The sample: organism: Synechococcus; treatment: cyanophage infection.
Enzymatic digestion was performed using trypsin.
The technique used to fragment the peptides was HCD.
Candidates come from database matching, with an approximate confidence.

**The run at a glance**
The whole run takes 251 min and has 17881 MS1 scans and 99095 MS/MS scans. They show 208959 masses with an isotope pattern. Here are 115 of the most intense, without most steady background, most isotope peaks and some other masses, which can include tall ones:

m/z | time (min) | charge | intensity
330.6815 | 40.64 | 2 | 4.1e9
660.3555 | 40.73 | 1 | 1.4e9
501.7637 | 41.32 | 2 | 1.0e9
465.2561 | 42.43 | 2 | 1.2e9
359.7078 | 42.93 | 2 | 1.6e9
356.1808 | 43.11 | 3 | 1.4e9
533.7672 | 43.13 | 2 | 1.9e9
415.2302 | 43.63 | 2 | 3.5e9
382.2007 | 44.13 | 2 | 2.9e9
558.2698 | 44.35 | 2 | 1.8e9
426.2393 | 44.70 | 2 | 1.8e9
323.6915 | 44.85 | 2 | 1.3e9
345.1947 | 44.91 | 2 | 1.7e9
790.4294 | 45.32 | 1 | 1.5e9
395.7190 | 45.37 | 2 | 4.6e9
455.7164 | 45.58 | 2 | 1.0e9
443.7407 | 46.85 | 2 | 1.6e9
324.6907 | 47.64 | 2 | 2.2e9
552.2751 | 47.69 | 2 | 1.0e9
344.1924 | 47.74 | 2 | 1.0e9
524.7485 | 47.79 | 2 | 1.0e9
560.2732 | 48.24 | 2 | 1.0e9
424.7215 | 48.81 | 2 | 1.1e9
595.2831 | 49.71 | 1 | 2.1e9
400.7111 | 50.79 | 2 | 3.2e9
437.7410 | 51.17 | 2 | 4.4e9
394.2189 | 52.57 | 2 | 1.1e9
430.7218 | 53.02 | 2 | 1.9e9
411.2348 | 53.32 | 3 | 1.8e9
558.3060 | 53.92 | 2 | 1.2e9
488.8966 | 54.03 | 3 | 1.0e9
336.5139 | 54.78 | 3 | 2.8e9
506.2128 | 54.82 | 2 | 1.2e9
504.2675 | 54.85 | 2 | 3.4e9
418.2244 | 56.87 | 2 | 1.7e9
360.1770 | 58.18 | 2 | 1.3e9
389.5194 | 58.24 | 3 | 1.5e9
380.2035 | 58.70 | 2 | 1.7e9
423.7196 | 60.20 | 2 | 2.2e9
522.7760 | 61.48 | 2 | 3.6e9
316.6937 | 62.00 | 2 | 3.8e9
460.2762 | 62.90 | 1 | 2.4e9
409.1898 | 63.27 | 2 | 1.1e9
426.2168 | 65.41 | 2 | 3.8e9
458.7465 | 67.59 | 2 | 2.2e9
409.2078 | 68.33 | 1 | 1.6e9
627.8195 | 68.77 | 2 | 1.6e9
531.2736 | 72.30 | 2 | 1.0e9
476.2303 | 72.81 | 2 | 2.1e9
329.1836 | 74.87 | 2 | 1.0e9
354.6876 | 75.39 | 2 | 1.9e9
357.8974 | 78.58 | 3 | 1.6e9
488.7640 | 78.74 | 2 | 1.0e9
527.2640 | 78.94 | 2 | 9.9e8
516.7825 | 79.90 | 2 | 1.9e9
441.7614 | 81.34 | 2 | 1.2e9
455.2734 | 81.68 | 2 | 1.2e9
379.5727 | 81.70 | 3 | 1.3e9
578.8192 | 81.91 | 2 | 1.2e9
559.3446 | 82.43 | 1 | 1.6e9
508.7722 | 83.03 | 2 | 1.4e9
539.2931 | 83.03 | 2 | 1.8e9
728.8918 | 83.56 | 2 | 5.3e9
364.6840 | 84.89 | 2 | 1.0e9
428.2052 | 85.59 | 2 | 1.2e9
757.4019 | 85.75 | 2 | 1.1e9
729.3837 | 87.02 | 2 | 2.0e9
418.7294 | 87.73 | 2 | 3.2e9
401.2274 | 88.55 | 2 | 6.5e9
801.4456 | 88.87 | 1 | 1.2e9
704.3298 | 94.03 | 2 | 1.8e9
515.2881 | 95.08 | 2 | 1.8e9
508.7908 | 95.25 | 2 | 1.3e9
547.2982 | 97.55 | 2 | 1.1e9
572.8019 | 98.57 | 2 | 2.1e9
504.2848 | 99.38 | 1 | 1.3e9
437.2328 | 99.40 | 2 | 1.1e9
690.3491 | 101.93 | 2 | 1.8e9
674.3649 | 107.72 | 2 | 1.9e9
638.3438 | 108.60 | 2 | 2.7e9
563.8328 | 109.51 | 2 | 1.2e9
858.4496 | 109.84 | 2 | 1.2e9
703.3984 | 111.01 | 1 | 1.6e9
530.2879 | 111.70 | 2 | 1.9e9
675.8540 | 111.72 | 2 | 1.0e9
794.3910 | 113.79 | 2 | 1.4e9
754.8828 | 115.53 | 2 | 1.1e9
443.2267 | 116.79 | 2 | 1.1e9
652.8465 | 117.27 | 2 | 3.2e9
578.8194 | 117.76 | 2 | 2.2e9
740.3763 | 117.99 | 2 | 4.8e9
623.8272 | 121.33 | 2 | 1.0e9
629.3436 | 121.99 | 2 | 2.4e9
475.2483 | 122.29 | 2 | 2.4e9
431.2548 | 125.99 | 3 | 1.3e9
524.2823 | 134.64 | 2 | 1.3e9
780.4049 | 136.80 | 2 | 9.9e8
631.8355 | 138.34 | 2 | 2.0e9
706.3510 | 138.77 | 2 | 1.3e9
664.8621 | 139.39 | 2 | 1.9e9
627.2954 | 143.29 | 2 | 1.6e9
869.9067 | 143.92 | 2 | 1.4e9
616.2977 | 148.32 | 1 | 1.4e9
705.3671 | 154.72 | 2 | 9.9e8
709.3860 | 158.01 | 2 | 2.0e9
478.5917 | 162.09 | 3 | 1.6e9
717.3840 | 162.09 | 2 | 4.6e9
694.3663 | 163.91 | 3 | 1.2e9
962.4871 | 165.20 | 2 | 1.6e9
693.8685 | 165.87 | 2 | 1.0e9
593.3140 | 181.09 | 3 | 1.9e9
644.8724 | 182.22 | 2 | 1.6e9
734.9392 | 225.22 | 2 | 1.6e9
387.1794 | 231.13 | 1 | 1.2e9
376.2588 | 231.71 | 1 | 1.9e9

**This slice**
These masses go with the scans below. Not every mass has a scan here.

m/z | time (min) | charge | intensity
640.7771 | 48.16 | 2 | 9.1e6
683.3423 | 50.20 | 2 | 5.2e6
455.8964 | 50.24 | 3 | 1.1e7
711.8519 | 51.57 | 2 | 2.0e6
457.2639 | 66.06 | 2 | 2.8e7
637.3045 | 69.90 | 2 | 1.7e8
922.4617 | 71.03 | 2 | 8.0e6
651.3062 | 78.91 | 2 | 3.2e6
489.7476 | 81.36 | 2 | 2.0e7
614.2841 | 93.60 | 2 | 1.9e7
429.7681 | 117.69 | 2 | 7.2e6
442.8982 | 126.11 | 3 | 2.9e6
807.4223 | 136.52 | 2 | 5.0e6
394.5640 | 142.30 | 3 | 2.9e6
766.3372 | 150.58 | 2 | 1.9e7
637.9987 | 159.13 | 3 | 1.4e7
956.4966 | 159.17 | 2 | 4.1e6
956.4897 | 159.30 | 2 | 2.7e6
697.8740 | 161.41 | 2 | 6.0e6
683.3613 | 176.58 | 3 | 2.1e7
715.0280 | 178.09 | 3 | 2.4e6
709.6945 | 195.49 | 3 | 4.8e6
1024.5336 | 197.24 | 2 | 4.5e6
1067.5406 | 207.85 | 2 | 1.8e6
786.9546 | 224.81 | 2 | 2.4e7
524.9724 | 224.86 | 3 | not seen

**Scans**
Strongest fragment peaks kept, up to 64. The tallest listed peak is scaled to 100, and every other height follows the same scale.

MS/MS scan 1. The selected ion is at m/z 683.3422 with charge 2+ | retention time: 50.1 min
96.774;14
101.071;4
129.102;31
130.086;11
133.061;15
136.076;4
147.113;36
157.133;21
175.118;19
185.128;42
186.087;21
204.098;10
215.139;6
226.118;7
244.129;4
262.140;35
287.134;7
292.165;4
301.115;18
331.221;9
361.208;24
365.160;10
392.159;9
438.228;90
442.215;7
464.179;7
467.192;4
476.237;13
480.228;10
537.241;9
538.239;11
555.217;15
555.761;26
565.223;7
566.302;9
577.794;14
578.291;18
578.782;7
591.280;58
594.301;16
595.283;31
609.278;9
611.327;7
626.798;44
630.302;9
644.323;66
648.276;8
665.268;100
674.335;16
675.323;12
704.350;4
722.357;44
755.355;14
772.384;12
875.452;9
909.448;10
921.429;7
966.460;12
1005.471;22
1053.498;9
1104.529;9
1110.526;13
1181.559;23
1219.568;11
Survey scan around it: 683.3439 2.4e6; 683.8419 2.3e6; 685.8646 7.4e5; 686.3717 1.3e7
Ranked matches: {"IAAGSGHQPADVDK": "99%"}
Assignments: 147.11 [y1], 262.14 [y2], 361.21 [y3], 476.24 [y4], 644.32 [y6], 772.38 [y7], 909.45 [y8], 966.46 [y9], 1053.50 [y10], 1110.53 [y11], 555.76 [y11++], 1181.56 [y12], 591.28 [y12++], 626.80 [y13++], 185.13 [b2], 594.30 [b7], 722.36 [b8], 1005.47 [b11], 1104.53 [b12], 1219.57 [b13], 129.10 [y1-H2O], 130.09 [y1-NH3], 244.13 [y2-H2O], 755.36 [y7-NH3], 704.35 [b8-H2O], 157.13 [a2], 566.30 [a7], 674.34 [precursor-H2O++], 226.12 [internal QP], 287.13 [internal AAGS], 101.07 [imm Q]

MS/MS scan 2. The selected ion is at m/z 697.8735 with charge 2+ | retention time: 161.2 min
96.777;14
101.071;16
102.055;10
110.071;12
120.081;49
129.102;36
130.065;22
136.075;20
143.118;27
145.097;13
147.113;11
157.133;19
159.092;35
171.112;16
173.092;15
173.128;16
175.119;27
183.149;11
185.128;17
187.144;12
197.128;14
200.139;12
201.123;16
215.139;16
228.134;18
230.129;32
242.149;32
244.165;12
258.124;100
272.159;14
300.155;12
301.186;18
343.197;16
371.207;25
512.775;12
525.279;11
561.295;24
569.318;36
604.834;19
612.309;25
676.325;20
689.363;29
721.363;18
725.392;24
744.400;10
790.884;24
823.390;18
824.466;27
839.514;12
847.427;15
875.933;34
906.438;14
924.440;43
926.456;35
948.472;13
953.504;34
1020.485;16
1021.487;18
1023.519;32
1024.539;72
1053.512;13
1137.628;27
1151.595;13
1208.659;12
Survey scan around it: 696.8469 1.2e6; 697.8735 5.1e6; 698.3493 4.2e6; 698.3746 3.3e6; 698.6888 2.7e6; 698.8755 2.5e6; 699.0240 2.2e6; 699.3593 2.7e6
Ranked matches: {"WAIAEVLSH[Carbamidomethyl]SPK": "70%", "other": "30%"}
Assignments: 147.11 [y1], 244.17 [y2], 525.28 [y4], 612.31 [y5], 725.39 [y6], 824.47 [y7], 953.50 [y8], 1024.54 [y9], 512.78 [y9++], 1137.63 [y10], 569.32 [y10++], 1208.66 [y11], 604.83 [y11++], 258.12 [b2], 371.21 [b3], 1151.60 [b10], 129.10 [y1-H2O], 230.13 [a2], 689.36 [precursor-NH3++], 300.16 [internal AEV], 102.06 [imm E], 110.07 [imm H], 159.09 [imm W]

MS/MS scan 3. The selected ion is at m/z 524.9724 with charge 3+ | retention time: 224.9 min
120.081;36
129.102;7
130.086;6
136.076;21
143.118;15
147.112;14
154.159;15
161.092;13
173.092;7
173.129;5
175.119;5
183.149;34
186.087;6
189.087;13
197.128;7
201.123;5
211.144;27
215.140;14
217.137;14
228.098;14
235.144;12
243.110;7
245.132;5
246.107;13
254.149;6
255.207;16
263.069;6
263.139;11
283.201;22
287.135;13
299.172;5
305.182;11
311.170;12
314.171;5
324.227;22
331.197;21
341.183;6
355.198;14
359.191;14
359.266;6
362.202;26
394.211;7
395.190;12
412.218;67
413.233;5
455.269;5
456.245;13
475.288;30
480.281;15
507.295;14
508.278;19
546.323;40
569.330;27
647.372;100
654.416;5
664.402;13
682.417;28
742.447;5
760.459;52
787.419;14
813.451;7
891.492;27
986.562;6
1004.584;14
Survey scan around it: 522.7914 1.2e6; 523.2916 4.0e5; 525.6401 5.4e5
Ranked matches: {"TSGIPILMLTALGGTK": "99%"}
Assignments: 147.11 [y1], 305.18 [y3], 362.20 [y4], 475.29 [y5], 546.32 [y6], 647.37 [y7], 760.46 [y8], 891.49 [y9], 1004.58 [y10], 664.40 [y13++], 189.09 [b2], 246.11 [b3], 359.19 [b4], 456.25 [b5], 569.33 [b6], 682.42 [b7], 813.45 [b8], 129.10 [y1-H2O], 130.09 [y1-NH3], 173.09 [y4-NH3++], 742.45 [y8-H2O], 986.56 [y10-H2O], 228.10 [b3-H2O], 341.18 [b4-H2O], 161.09 [a2], 331.20 [a4], 654.42 [a7], 183.15 [internal IP-CO], 197.13 [internal LT-H2O], 211.14 [internal IP], 215.14 [internal LT], 217.14 [internal LM-CO], 245.13 [internal LM], 299.17 [internal ALGG], 324.23 [internal IPI], 355.20 [internal SGIP], 455.27 [internal PILM]

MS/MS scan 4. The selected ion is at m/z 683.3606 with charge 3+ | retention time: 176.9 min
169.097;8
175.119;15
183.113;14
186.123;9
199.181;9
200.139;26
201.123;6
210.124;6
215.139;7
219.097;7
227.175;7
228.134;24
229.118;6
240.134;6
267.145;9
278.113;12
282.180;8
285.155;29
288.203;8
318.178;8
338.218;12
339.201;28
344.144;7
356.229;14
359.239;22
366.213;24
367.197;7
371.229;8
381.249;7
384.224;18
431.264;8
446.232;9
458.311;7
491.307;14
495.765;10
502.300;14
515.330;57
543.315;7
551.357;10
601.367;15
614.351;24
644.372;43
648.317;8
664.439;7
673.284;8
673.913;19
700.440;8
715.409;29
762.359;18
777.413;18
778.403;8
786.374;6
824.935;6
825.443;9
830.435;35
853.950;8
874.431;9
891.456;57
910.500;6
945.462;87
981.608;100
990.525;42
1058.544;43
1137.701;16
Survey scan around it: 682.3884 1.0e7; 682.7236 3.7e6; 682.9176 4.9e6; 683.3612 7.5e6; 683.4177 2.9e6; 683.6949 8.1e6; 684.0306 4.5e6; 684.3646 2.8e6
Ranked matches: {"KEIATAYNVLDDAEGVALR": "99%"}
Assignments: 175.12 [y1], 288.20 [y2], 359.24 [y3], 458.31 [y4], 515.33 [y5], 644.37 [y6], 715.41 [y7], 830.44 [y8], 945.46 [y9], 1058.54 [y10], 371.23 [b3], 543.32 [b5], 614.35 [b6], 777.41 [b7], 891.46 [b8], 446.23 [b8++], 990.53 [b9], 495.77 [b9++], 240.13 [b2-H2O], 874.43 [b8-NH3], 201.12 [internal LD-CO], 228.13 [internal GVA], 229.12 [internal LD], 278.11 [internal YN], 344.14 [internal LDD]

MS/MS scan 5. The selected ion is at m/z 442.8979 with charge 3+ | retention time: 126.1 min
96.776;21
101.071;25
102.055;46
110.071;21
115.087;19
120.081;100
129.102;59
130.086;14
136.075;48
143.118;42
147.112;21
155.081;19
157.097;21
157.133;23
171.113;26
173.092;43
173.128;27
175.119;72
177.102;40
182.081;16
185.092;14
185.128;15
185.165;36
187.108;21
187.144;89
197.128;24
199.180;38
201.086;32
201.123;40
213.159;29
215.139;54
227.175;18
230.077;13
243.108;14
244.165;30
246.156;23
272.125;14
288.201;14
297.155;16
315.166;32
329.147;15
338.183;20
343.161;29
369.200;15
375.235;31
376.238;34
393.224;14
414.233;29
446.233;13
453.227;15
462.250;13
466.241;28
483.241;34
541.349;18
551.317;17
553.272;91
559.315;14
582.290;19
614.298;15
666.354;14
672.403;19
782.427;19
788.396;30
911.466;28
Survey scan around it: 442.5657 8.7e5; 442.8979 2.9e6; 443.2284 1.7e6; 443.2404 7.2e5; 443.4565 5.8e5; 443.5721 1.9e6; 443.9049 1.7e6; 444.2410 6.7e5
Ranked matches: {"AETIESLVNGHR selected as M+1": "70%", "other": "30%"}
Assignments: 175.12 [y1], 369.20 [y3], 483.24 [y4], 782.43 [y7], 911.47 [y8], 201.09 [b2], 173.09 [a2], 102.06 [imm E], 110.07 [imm H]

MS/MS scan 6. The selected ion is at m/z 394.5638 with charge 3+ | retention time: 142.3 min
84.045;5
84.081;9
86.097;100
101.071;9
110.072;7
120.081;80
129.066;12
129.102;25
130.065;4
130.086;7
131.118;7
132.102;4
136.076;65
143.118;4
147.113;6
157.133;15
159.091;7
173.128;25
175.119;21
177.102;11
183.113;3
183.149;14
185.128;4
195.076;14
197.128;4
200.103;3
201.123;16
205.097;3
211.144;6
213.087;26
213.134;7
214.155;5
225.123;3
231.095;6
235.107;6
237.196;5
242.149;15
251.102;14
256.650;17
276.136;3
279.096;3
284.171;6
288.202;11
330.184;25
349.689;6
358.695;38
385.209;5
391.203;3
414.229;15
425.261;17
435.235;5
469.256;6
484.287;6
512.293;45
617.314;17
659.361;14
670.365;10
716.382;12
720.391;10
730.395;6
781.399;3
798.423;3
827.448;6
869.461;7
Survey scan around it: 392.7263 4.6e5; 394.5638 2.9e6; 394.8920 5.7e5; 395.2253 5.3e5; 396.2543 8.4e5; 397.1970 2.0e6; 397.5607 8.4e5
Ranked matches: {"LQIPIGTFHR": "65%", "other": "35%"}
Assignments: 175.12 [y1], 617.31 [y5], 730.40 [y6], 827.45 [y7], 414.23 [y7++], 242.15 [b2], 225.12 [b2-NH3], 214.16 [a2], 84.05 [imm Q-NH3], 86.10 [imm L/I], 101.07 [imm Q], 110.07 [imm H], 120.08 [imm F]

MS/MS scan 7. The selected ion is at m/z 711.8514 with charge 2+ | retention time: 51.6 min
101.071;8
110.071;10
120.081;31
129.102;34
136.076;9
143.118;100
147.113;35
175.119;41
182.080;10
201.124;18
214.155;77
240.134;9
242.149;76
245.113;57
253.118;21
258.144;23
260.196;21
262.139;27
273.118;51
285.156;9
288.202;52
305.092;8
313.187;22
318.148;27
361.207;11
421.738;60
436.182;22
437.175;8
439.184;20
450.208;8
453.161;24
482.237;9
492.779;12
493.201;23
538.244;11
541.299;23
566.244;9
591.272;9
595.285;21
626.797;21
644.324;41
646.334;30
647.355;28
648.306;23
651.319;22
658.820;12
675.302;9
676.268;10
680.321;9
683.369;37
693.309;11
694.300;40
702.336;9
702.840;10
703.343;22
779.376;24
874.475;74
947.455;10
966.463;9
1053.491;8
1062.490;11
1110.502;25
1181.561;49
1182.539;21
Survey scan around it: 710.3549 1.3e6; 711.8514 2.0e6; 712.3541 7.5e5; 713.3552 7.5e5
Relative to scan 1, the neutral mass is about 57.02 Da heavier. The peaks in common include scan 1's y3, y6, y9, y10, y11, y12, y12++ and y13++. Shifted by that mass: scan 1's b2 to 242.15, b7 to 651.32, b8 to 779.38, b11 to 1062.49.
Ranked matches: {"[Carbamidomethyl]-IAAGSGHQPADVDK": "85%", "other": "15%"}
Assignments: 147.11 [y1], 262.14 [y2], 361.21 [y3], 644.32 [y6], 966.46 [y9], 1053.49 [y10], 1110.50 [y11], 1181.56 [y12], 591.27 [y12++], 626.80 [y13++], 242.15 [b2], 313.19 [b3], 651.32 [b7], 779.38 [b8], 947.46 [b10], 1062.49 [b11], 129.10 [y1-H2O], 245.11 [y2-NH3], 143.12 [a1], 214.16 [a2], 702.84 [precursor-H2O++], 703.34 [precursor-NH3++], 273.12 [internal AGSG], 101.07 [imm Q], 110.07 [imm H]

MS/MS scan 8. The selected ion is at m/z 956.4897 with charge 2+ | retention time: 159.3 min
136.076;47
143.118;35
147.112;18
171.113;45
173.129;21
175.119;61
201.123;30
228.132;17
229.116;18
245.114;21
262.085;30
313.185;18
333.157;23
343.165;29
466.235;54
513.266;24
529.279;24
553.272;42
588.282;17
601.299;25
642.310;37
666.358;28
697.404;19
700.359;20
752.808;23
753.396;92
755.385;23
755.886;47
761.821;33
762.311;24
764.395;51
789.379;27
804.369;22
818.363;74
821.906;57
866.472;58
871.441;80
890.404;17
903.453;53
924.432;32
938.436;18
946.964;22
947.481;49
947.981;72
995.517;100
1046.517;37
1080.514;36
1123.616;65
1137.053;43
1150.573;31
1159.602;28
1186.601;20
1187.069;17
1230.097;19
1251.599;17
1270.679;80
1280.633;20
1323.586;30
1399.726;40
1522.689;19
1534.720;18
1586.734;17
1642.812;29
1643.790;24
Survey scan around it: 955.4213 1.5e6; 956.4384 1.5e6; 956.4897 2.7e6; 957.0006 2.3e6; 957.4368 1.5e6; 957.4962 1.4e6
Ranked matches: {"AVVDQEFKEISLSQYR": "99%"}
Assignments: 175.12 [y1], 466.24 [y3], 553.27 [y4], 666.36 [y5], 753.40 [y6], 866.47 [y7], 995.52 [y8], 1123.62 [y9], 1270.68 [y10], 1399.73 [y11], 700.36 [y11++], 764.40 [y12++], 1642.81 [y13], 821.91 [y13++], 871.44 [y14++], 171.11 [b2], 513.27 [b5], 642.31 [b6], 789.38 [b7], 1046.52 [b9], 1159.60 [b10], 755.39 [y12-H2O++], 755.89 [y12-NH3++], 143.12 [a2], 947.48 [precursor-H2O++], 947.98 [precursor-NH3++], 173.13 [internal IS-CO], 201.12 [internal IS], 136.08 [imm Y]

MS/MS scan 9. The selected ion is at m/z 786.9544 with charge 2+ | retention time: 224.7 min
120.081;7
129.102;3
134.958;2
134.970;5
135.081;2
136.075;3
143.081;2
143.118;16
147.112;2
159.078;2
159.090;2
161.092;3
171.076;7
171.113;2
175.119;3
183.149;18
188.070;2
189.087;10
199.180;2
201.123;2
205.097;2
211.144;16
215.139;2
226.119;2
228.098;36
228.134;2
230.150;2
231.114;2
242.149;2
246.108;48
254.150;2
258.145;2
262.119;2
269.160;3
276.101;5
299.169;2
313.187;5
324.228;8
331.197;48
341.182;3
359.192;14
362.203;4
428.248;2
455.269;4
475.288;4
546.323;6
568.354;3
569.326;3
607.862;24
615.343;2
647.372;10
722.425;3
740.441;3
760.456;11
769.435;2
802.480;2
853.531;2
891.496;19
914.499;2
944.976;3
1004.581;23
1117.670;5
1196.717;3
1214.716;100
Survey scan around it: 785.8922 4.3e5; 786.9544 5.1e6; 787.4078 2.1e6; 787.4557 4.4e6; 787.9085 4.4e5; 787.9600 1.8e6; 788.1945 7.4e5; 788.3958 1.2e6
The same neutral mass as scan 3, in a different charge state and at about the same time. Recurring here: scan 3's y1, y4, y5, y6, y7, y8, y9 and y10.
Ranked matches: {"TSGIPILMLTALGGTK": "99%"}
Assignments: 147.11 [y1], 362.20 [y4], 475.29 [y5], 546.32 [y6], 647.37 [y7], 760.46 [y8], 891.50 [y9], 1004.58 [y10], 1117.67 [y11], 1214.72 [y12], 607.86 [y12++], 189.09 [b2], 246.11 [b3], 359.19 [b4], 569.33 [b6], 129.10 [y1-H2O], 230.15 [y2-H2O], 1196.72 [y12-H2O], 171.08 [b2-H2O], 228.10 [b3-H2O], 341.18 [b4-H2O], 161.09 [a2], 331.20 [a4], 143.12 [internal GI-CO], 171.11 [internal GI], 183.15 [internal IP-CO], 211.14 [internal IP], 215.14 [internal LT], 228.13 [internal LGG], 242.15 [internal ALG], 258.15 [internal SGI], 299.17 [internal ALGG], 324.23 [internal IPI], 455.27 [internal PILM], 568.35 [internal PILML]

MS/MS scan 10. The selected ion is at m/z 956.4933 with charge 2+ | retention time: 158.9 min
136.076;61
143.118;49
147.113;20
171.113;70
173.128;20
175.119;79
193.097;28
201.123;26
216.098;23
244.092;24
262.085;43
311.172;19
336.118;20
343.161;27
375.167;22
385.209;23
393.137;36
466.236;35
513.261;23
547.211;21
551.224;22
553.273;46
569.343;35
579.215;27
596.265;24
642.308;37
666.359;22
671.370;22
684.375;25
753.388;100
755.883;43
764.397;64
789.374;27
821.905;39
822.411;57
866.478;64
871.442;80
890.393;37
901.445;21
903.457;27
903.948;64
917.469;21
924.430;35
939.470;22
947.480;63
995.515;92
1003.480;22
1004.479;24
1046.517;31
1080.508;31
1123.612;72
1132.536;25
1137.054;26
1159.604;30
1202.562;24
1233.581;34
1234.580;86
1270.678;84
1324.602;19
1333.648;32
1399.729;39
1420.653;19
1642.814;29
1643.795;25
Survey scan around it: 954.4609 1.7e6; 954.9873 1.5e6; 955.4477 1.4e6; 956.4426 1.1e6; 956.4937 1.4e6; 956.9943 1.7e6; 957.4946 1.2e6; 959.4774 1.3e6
The same precursor as scan 8 and at about the same time. Recurring here: scan 8's y8, y9, y10, y11, y12++, y13, y13++ and y14++.
Ranked matches: {"AVVDQEFKEISLSQYR": "99%"}
Assignments: 175.12 [y1], 466.24 [y3], 553.27 [y4], 666.36 [y5], 753.39 [y6], 866.48 [y7], 995.52 [y8], 1123.61 [y9], 1270.68 [y10], 1399.73 [y11], 764.40 [y12++], 1642.81 [y13], 821.91 [y13++], 871.44 [y14++], 171.11 [b2], 385.21 [b4], 513.26 [b5], 642.31 [b6], 789.37 [b7], 917.47 [b8], 1046.52 [b9], 1159.60 [b10], 755.88 [y12-NH3++], 143.12 [a2], 947.48 [precursor-H2O++], 173.13 [internal IS-CO], 201.12 [internal IS], 216.10 [internal SQ], 244.09 [internal DQ], 343.16 [internal VDQ], 136.08 [imm Y], 822.41 [y13++ M+1]

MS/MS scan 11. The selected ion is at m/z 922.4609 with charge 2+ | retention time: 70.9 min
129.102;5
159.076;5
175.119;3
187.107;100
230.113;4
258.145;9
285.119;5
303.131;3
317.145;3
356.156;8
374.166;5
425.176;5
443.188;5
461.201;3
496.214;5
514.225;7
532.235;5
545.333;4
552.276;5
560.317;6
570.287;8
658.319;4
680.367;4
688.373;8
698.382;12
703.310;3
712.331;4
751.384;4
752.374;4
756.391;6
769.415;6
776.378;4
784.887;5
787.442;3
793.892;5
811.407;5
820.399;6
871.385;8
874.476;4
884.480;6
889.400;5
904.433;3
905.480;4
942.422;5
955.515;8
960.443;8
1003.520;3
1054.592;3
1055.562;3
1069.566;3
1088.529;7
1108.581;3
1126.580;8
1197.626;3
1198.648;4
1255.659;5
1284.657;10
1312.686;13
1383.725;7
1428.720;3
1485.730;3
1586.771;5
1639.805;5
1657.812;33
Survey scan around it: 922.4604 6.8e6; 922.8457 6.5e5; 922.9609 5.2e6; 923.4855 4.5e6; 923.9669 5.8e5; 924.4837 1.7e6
Ranked matches: {"SAASGSAGGGSVAKPVSNTAPA": "99%"}
Assignments: 187.11 [y2], 258.15 [y3], 756.39 [y8], 884.48 [y9], 955.52 [y10], 1054.59 [y11], 1198.65 [y13], 1255.66 [y14], 1312.69 [y15], 1383.73 [y16], 159.08 [b2], 230.11 [b3], 317.15 [b4], 374.17 [b5], 461.20 [b6], 532.24 [b7], 703.31 [b10], 889.40 [b12], 960.44 [b13], 1088.53 [b14], 1284.66 [b16], 1485.73 [b18], 1586.77 [b19], 793.89 [b19++], 1657.81 [b20], 356.16 [b5-H2O], 443.19 [b6-H2O], 514.23 [b7-H2O], 871.39 [b12-H2O], 942.42 [b13-H2O], 784.89 [b19-H2O++], 1639.81 [b20-H2O], 820.40 [b20-H2O++], 285.12 [internal SNT-H2O], 303.13 [internal SNT], 570.29 [internal PVSNTA]

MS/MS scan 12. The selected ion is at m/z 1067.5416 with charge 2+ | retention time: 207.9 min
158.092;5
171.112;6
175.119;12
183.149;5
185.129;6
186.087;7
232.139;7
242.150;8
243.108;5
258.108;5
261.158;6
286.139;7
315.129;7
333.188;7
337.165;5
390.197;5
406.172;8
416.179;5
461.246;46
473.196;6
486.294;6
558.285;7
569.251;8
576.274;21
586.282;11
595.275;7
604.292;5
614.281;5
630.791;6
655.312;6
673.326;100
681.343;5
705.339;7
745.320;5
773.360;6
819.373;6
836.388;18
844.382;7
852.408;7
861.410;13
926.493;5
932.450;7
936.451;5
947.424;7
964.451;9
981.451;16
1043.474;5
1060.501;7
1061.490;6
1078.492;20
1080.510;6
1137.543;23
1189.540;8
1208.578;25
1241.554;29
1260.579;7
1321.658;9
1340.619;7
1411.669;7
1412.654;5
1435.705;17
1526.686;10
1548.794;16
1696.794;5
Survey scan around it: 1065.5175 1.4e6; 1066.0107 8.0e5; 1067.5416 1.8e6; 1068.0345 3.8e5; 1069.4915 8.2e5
Ranked matches: {"NAETGIINLAGVEFTDVE[Carbamidomethyl]GK": "40%", "NAETGIINLAGVEFTDVEGK[Carbamidomethyl]": "25%", "other": "35%"}
The site of the modification is ambiguous.
Assignments, assuming the first: 390.20 [y3], 604.29 [y5], 705.34 [y6], 852.41 [y7], 981.45 [y8], 1080.51 [y9], 1137.54 [y10], 1208.58 [y11], 1321.66 [y12], 1435.71 [y13], 1548.79 [y14], 186.09 [b2], 315.13 [b3], 416.18 [b4], 473.20 [b5], 586.28 [b6], 926.49 [b9], 569.25 [b6-NH3], 158.09 [a2], 558.29 [a6], 242.15 [internal LAG], 286.14 [internal GVE]

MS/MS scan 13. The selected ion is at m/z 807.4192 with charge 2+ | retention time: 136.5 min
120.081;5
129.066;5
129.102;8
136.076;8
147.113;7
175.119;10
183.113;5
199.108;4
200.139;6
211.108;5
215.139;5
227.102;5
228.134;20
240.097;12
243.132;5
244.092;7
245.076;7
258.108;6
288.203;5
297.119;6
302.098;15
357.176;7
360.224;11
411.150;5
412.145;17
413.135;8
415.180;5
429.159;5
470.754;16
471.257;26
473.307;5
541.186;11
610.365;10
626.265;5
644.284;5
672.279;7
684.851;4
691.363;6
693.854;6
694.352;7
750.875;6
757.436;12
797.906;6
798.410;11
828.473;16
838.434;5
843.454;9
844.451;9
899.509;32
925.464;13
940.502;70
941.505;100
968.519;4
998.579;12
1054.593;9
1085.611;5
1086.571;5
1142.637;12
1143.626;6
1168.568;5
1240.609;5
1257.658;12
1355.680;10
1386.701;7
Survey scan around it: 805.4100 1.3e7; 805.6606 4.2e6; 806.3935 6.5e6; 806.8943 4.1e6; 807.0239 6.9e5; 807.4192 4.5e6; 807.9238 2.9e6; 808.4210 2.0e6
Ranked matches: {"LNEDGSVAAFHIGGVK": "99%"}
Assignments: 147.11 [y1], 360.22 [y4], 473.31 [y5], 610.37 [y6], 757.44 [y7], 828.47 [y8], 899.51 [y9], 998.58 [y10], 1085.61 [y11], 1142.64 [y12], 1257.66 [y13], 1386.70 [y14], 693.85 [y14++], 750.88 [y15++], 228.13 [b2], 357.18 [b3], 129.10 [y1-H2O], 684.85 [y14-H2O++], 211.11 [b2-NH3], 200.14 [a2], 798.41 [precursor-H2O++], 302.10 [internal EDG], 120.08 [imm F], 694.35 [y14++ M+1]

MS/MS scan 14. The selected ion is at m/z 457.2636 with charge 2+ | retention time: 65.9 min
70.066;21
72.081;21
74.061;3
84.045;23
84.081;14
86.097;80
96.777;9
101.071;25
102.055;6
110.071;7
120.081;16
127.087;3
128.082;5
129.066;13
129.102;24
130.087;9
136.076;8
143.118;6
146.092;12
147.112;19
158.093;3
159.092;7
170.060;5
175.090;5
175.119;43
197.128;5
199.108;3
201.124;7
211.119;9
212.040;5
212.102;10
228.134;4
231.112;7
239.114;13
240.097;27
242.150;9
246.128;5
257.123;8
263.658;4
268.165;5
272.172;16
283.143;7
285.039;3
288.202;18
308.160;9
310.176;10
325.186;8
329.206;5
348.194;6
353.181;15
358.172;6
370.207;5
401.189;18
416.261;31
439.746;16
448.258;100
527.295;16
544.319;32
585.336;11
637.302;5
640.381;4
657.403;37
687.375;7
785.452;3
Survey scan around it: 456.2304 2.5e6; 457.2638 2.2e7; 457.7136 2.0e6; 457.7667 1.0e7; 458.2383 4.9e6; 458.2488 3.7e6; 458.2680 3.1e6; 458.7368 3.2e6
Ranked matches: {"QQLQQLR": "99%"}
Assignments: 175.12 [y1], 288.20 [y2], 416.26 [y3], 544.32 [y4], 657.40 [y5], 329.21 [y5++], 257.12 [b2], 370.21 [b3], 158.09 [y1-NH3], 527.30 [y4-NH3], 640.38 [y5-NH3], 239.11 [b2-H2O], 240.10 [b2-NH3], 353.18 [b3-NH3], 101.07 [a1], 448.26 [precursor-H2O++], 242.15 [internal QL], 84.05 [imm Q-NH3], 86.10 [imm L/I]

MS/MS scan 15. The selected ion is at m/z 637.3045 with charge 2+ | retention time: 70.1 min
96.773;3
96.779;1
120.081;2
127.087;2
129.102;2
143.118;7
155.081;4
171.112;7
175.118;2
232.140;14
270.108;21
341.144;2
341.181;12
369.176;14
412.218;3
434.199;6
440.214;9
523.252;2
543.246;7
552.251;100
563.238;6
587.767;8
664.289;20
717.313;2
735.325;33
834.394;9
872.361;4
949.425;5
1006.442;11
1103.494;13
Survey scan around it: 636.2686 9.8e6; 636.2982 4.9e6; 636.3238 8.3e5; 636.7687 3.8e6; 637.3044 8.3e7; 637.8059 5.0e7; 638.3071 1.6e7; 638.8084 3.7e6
Ranked matches: {"VAPGDVATESDGR": "99%"}
Assignments: 175.12 [y1], 232.14 [y2], 434.20 [y4], 563.24 [y5], 664.29 [y6], 735.33 [y7], 834.39 [y8], 949.43 [y9], 1006.44 [y10], 1103.49 [y11], 552.25 [y11++], 587.77 [y12++], 171.11 [b2], 440.21 [b5], 717.31 [y7-H2O], 543.25 [y11-H2O++], 143.12 [a2], 412.22 [a5], 127.09 [internal PG-CO], 155.08 [internal PG], 270.11 [internal PGD], 341.14 [internal APGD], 369.18 [internal PGDV]

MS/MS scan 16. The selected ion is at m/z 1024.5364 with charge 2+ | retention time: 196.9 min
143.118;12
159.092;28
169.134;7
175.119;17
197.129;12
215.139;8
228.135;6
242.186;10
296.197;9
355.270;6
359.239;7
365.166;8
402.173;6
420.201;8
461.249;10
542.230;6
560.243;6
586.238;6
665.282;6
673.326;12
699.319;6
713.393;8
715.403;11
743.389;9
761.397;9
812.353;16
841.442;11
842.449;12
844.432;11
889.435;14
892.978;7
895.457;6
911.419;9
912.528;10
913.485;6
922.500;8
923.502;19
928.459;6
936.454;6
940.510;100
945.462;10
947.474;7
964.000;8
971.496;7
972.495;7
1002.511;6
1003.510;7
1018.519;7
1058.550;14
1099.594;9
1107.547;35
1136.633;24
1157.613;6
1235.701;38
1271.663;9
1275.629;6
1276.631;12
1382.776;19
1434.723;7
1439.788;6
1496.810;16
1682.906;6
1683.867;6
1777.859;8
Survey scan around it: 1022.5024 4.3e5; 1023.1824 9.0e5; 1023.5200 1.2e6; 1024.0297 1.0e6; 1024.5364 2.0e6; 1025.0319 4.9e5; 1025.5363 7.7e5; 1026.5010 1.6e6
Same neutral mass as scan 4, in a different charge state, but 20 min later. The peaks in common include scan 4's y1, y3, y7, y9 and y10.
Ranked matches: {"KEIATAYNVLDDAEGVALR": "90%"}
Assignments: 175.12 [y1], 359.24 [y3], 715.40 [y7], 945.46 [y9], 1058.55 [y10], 1157.61 [y11], 1271.66 [y12], 1434.72 [y13]

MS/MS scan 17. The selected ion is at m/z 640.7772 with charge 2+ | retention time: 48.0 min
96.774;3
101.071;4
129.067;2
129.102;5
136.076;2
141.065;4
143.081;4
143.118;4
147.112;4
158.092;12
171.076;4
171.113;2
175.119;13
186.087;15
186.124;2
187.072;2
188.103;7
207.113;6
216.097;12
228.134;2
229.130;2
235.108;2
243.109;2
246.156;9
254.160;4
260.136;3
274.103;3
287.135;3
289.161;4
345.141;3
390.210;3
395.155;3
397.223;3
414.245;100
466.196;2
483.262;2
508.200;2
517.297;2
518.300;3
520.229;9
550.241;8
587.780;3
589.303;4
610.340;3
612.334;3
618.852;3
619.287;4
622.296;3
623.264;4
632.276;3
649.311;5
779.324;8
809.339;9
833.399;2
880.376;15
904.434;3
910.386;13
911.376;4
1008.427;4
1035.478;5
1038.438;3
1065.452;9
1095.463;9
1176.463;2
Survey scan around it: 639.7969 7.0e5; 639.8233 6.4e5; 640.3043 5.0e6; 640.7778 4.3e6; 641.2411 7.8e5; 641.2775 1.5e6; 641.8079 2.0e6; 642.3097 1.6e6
Ranked matches: {"NAGQTC[Carbamidomethyl]VC[Carbamidomethyl]TNR": "99%"}
Assignments: 175.12 [y1], 289.16 [y2], 390.21 [y3], 550.24 [y4], 649.31 [y5], 809.34 [y6], 910.39 [y7], 1038.44 [y8], 1095.46 [y9], 186.09 [b2], 243.11 [b3], 158.09 [a2], 287.14 [internal GQT], 101.07 [imm Q]

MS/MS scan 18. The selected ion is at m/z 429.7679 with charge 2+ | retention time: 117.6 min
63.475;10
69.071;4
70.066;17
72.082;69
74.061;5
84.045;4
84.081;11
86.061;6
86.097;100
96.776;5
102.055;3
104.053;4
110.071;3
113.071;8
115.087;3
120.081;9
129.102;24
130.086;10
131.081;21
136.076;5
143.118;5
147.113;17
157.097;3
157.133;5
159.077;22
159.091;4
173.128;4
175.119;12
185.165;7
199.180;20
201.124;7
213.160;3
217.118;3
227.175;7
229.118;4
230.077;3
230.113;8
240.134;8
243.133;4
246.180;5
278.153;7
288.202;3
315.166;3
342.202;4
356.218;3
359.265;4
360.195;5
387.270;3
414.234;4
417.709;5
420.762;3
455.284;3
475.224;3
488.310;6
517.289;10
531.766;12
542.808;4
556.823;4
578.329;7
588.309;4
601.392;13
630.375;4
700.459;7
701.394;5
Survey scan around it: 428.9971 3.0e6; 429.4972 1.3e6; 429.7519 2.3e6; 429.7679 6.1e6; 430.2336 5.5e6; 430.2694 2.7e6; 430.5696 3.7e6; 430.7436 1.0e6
Ranked matches: {"KELELVK": "85%", "other": "15%"}
Assignments: 147.11 [y1], 246.18 [y2], 359.27 [y3], 488.31 [y4], 601.39 [y5], 129.10 [y1-H2O], 130.09 [y1-NH3], 240.13 [b2-H2O], 420.76 [precursor-H2O++], 342.20 [internal ELV], 356.22 [internal LEL], 455.28 [internal LELV], 72.08 [imm V], 84.05 [imm E-H2O], 84.08 [imm K-NH3], 86.10 [imm L/I], 102.06 [imm E]

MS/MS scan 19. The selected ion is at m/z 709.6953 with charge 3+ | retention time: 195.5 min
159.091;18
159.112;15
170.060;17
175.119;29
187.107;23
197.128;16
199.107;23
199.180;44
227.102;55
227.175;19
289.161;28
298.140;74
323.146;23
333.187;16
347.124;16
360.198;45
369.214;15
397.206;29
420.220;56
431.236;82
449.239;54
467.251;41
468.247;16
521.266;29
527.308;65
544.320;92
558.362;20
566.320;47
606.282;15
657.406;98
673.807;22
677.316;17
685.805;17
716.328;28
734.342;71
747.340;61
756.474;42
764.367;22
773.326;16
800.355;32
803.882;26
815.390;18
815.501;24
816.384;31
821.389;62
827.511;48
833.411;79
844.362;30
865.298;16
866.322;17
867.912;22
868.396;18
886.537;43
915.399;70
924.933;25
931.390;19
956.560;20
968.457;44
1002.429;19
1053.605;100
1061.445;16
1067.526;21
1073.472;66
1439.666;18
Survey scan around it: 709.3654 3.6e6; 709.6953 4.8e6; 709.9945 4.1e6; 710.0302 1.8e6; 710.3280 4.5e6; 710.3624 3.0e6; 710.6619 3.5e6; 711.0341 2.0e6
Ranked matches: {"SAPKDWDMAAPEAVLLAAGGR selected as M+1": "99%"}
Assignments: 175.12 [y1], 289.16 [y3], 360.20 [y4], 431.24 [y5], 544.32 [y6], 657.41 [y7], 756.47 [y8], 827.51 [y9], 956.56 [y10], 1053.61 [y11], 527.31 [y11++], 800.36 [b7], 931.39 [b8], 1002.43 [b9], 1073.47 [b10], 685.81 [b13++], 298.14 [internal APE], 397.21 [internal PEAV], 773.33 [internal PKDWDM], 159.09 [imm W]

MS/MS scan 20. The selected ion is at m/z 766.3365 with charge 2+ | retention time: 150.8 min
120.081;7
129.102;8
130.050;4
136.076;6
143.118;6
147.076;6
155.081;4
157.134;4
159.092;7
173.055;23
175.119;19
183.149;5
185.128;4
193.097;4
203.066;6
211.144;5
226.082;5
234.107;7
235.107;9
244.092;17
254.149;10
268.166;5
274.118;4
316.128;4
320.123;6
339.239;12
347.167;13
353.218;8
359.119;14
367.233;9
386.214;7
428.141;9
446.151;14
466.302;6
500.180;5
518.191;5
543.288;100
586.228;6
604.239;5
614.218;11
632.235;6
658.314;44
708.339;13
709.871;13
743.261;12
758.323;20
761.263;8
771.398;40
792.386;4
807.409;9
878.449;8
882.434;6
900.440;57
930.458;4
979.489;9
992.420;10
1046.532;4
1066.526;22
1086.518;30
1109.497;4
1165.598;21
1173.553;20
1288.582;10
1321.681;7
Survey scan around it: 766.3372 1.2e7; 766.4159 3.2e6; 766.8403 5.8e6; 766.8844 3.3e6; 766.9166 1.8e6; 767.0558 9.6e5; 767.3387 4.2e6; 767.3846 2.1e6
Ranked matches: {"DGADSWEIDPVGDR": "99%"}
Assignments: 175.12 [y1], 347.17 [y3], 543.29 [y5], 658.31 [y6], 771.40 [y7], 900.44 [y8], 1086.52 [y9], 1173.55 [y10], 1288.58 [y11], 173.06 [b2], 244.09 [b3], 359.12 [b4], 446.15 [b5], 632.24 [b6], 882.43 [y8-H2O], 226.08 [b3-H2O], 428.14 [b5-H2O], 614.22 [b6-H2O], 743.26 [b7-H2O], 604.24 [a6], 203.07 [internal DS], 254.15 [internal PVG], 274.12 [internal SW], 316.13 [internal WE], 518.19 [internal DSWE], 159.09 [imm W]

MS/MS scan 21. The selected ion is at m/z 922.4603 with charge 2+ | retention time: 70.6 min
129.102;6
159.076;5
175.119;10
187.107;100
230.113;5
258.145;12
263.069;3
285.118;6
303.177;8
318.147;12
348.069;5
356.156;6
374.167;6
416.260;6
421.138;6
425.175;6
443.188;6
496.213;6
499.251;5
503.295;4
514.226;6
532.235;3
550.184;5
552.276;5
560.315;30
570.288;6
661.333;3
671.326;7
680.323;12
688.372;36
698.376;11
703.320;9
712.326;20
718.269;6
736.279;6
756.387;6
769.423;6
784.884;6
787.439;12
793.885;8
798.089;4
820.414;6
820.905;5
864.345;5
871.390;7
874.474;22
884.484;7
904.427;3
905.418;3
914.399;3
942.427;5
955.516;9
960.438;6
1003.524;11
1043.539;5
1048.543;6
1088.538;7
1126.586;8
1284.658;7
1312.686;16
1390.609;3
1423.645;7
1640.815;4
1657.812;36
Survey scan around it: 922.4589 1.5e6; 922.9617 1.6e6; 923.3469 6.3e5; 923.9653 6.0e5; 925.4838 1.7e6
The same precursor as scan 11 and at about the same time. Recurring here: scan 11's b19++, b20, y2, y3, y8, y9, y10 and y15.
Ranked matches: {"SAASGSAGGGSVAKPVSNTAPA": "90%"}
Assignments: 187.11 [y2], 258.15 [y3], 756.39 [y8], 884.48 [y9], 955.52 [y10], 1312.69 [y15], 159.08 [b2], 230.11 [b3], 374.17 [b5], 532.24 [b7], 960.44 [b13], 1088.54 [b14], 1284.66 [b16], 793.89 [b19++], 1657.81 [b20], 356.16 [b5-H2O], 443.19 [b6-H2O], 514.23 [b7-H2O], 871.39 [b12-H2O], 942.43 [b13-H2O], 784.88 [b19-H2O++], 499.25 [internal PVSNT], 570.29 [internal PVSNTA]

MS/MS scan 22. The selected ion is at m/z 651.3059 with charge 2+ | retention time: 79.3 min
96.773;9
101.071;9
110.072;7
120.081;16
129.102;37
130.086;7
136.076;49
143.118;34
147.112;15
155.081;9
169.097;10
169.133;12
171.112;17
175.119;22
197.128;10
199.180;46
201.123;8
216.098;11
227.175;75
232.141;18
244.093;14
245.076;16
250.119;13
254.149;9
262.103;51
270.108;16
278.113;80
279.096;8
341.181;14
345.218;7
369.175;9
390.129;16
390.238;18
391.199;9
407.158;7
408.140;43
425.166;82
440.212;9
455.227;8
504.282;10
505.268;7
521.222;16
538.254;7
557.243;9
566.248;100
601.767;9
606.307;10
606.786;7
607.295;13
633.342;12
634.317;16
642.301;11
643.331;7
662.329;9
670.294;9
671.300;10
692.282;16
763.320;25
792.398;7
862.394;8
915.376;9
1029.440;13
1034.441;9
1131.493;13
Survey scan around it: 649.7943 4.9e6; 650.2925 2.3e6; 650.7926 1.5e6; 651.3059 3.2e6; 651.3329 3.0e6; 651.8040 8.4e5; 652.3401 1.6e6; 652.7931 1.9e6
Against scan 15, this peptide measures about 28.00 Da heavier. Shared peaks include scan 15's b2, b5, y1 and y2. Moved by the same mass: scan 15's y6 to 692.28, y7 to 763.32, y8 to 862.39, y10 to 1034.44, y11 to 1131.49.
Ranked matches: {"VAPGDVATES[Formyl]DGR": "55%", "VAPGDVAT[Formyl]ESDGR": "30%", "other": "15%"}
The site of the modification is ambiguous.
Assignments, assuming the first: 175.12 [y1], 232.14 [y2], 692.28 [y6], 763.32 [y7], 862.39 [y8], 1034.44 [y10], 1131.49 [y11], 566.25 [y11++], 601.77 [y12++], 171.11 [b2], 440.21 [b5], 557.24 [y11-H2O++], 143.12 [a2], 642.30 [precursor-H2O++], 270.11 [internal PGD], 369.18 [internal PGDV]

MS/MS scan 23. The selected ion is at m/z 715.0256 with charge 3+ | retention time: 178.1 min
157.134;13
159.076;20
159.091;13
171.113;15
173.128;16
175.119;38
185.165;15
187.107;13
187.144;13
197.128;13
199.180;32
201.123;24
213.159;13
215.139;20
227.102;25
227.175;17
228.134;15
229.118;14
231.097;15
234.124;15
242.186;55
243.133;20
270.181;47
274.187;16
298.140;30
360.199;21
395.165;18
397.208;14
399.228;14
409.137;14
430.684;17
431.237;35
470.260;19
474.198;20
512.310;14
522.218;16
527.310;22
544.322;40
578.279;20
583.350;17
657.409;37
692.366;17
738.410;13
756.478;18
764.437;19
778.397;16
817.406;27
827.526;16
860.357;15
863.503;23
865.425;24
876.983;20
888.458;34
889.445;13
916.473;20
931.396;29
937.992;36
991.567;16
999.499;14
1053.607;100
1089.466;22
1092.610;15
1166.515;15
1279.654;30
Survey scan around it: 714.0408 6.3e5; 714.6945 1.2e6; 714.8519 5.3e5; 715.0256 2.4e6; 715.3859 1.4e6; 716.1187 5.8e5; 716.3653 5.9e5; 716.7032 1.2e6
Ranked matches: {"SAPKDWDM[Oxidation]AAPEAVLLAAGGR selected as M+1": "85%", "SAPKDW[Oxidation]DMAAPEAVLLAAGGR selected as M+1": "5%"}
The site of the modification is ambiguous.
Assignments, assuming the first: 175.12 [y1], 360.20 [y4], 431.24 [y5], 544.32 [y6], 657.41 [y7], 756.48 [y8], 1053.61 [y11], 527.31 [y11++], 159.08 [b2], 474.20 [b8++], 1089.47 [b10], 470.26 [y10-NH3++], 228.13 [a3], 298.14 [internal APE], 397.21 [internal PEAV], 159.09 [imm W]

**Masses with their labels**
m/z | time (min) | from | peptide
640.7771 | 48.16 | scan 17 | NAGQTC[Carbamidomethyl]VC[Carbamidomethyl]TNR
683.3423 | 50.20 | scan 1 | IAAGSGHQPADVDK
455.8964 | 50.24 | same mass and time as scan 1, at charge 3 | IAAGSGHQPADVDK
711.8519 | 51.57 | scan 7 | [Carbamidomethyl]-IAAGSGHQPADVDK
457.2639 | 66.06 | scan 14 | QQLQQLR
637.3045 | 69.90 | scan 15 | VAPGDVATESDGR
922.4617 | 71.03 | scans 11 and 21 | SAASGSAGGGSVAKPVSNTAPA
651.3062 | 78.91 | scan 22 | VAPGDVATES[Formyl]DGR (site uncertain)
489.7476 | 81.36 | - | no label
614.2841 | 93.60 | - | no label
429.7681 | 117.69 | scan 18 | KELELVK
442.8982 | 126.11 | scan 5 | AETIESLVNGHR selected as M+1 (uncertain)
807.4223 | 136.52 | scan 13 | LNEDGSVAAFHIGGVK
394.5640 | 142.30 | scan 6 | LQIPIGTFHR (uncertain)
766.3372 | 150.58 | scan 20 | DGADSWEIDPVGDR
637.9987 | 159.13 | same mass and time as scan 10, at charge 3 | AVVDQEFKEISLSQYR
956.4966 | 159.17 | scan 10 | AVVDQEFKEISLSQYR
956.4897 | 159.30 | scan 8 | AVVDQEFKEISLSQYR
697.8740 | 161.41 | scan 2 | WAIAEVLSH[Carbamidomethyl]SPK (uncertain)
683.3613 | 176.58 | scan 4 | KEIATAYNVLDDAEGVALR
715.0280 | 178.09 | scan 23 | SAPKDWDM[Oxidation]AAPEAVLLAAGGR selected as M+1 (site uncertain)
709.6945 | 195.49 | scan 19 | SAPKDWDMAAPEAVLLAAGGR selected as M+1
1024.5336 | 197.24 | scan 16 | KEIATAYNVLDDAEGVALR
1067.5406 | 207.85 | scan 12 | NAETGIINLAGVEFTDVE[Carbamidomethyl]GK (only a guess)
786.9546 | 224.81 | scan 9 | TSGIPILMLTALGGTK
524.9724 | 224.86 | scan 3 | TSGIPILMLTALGGTK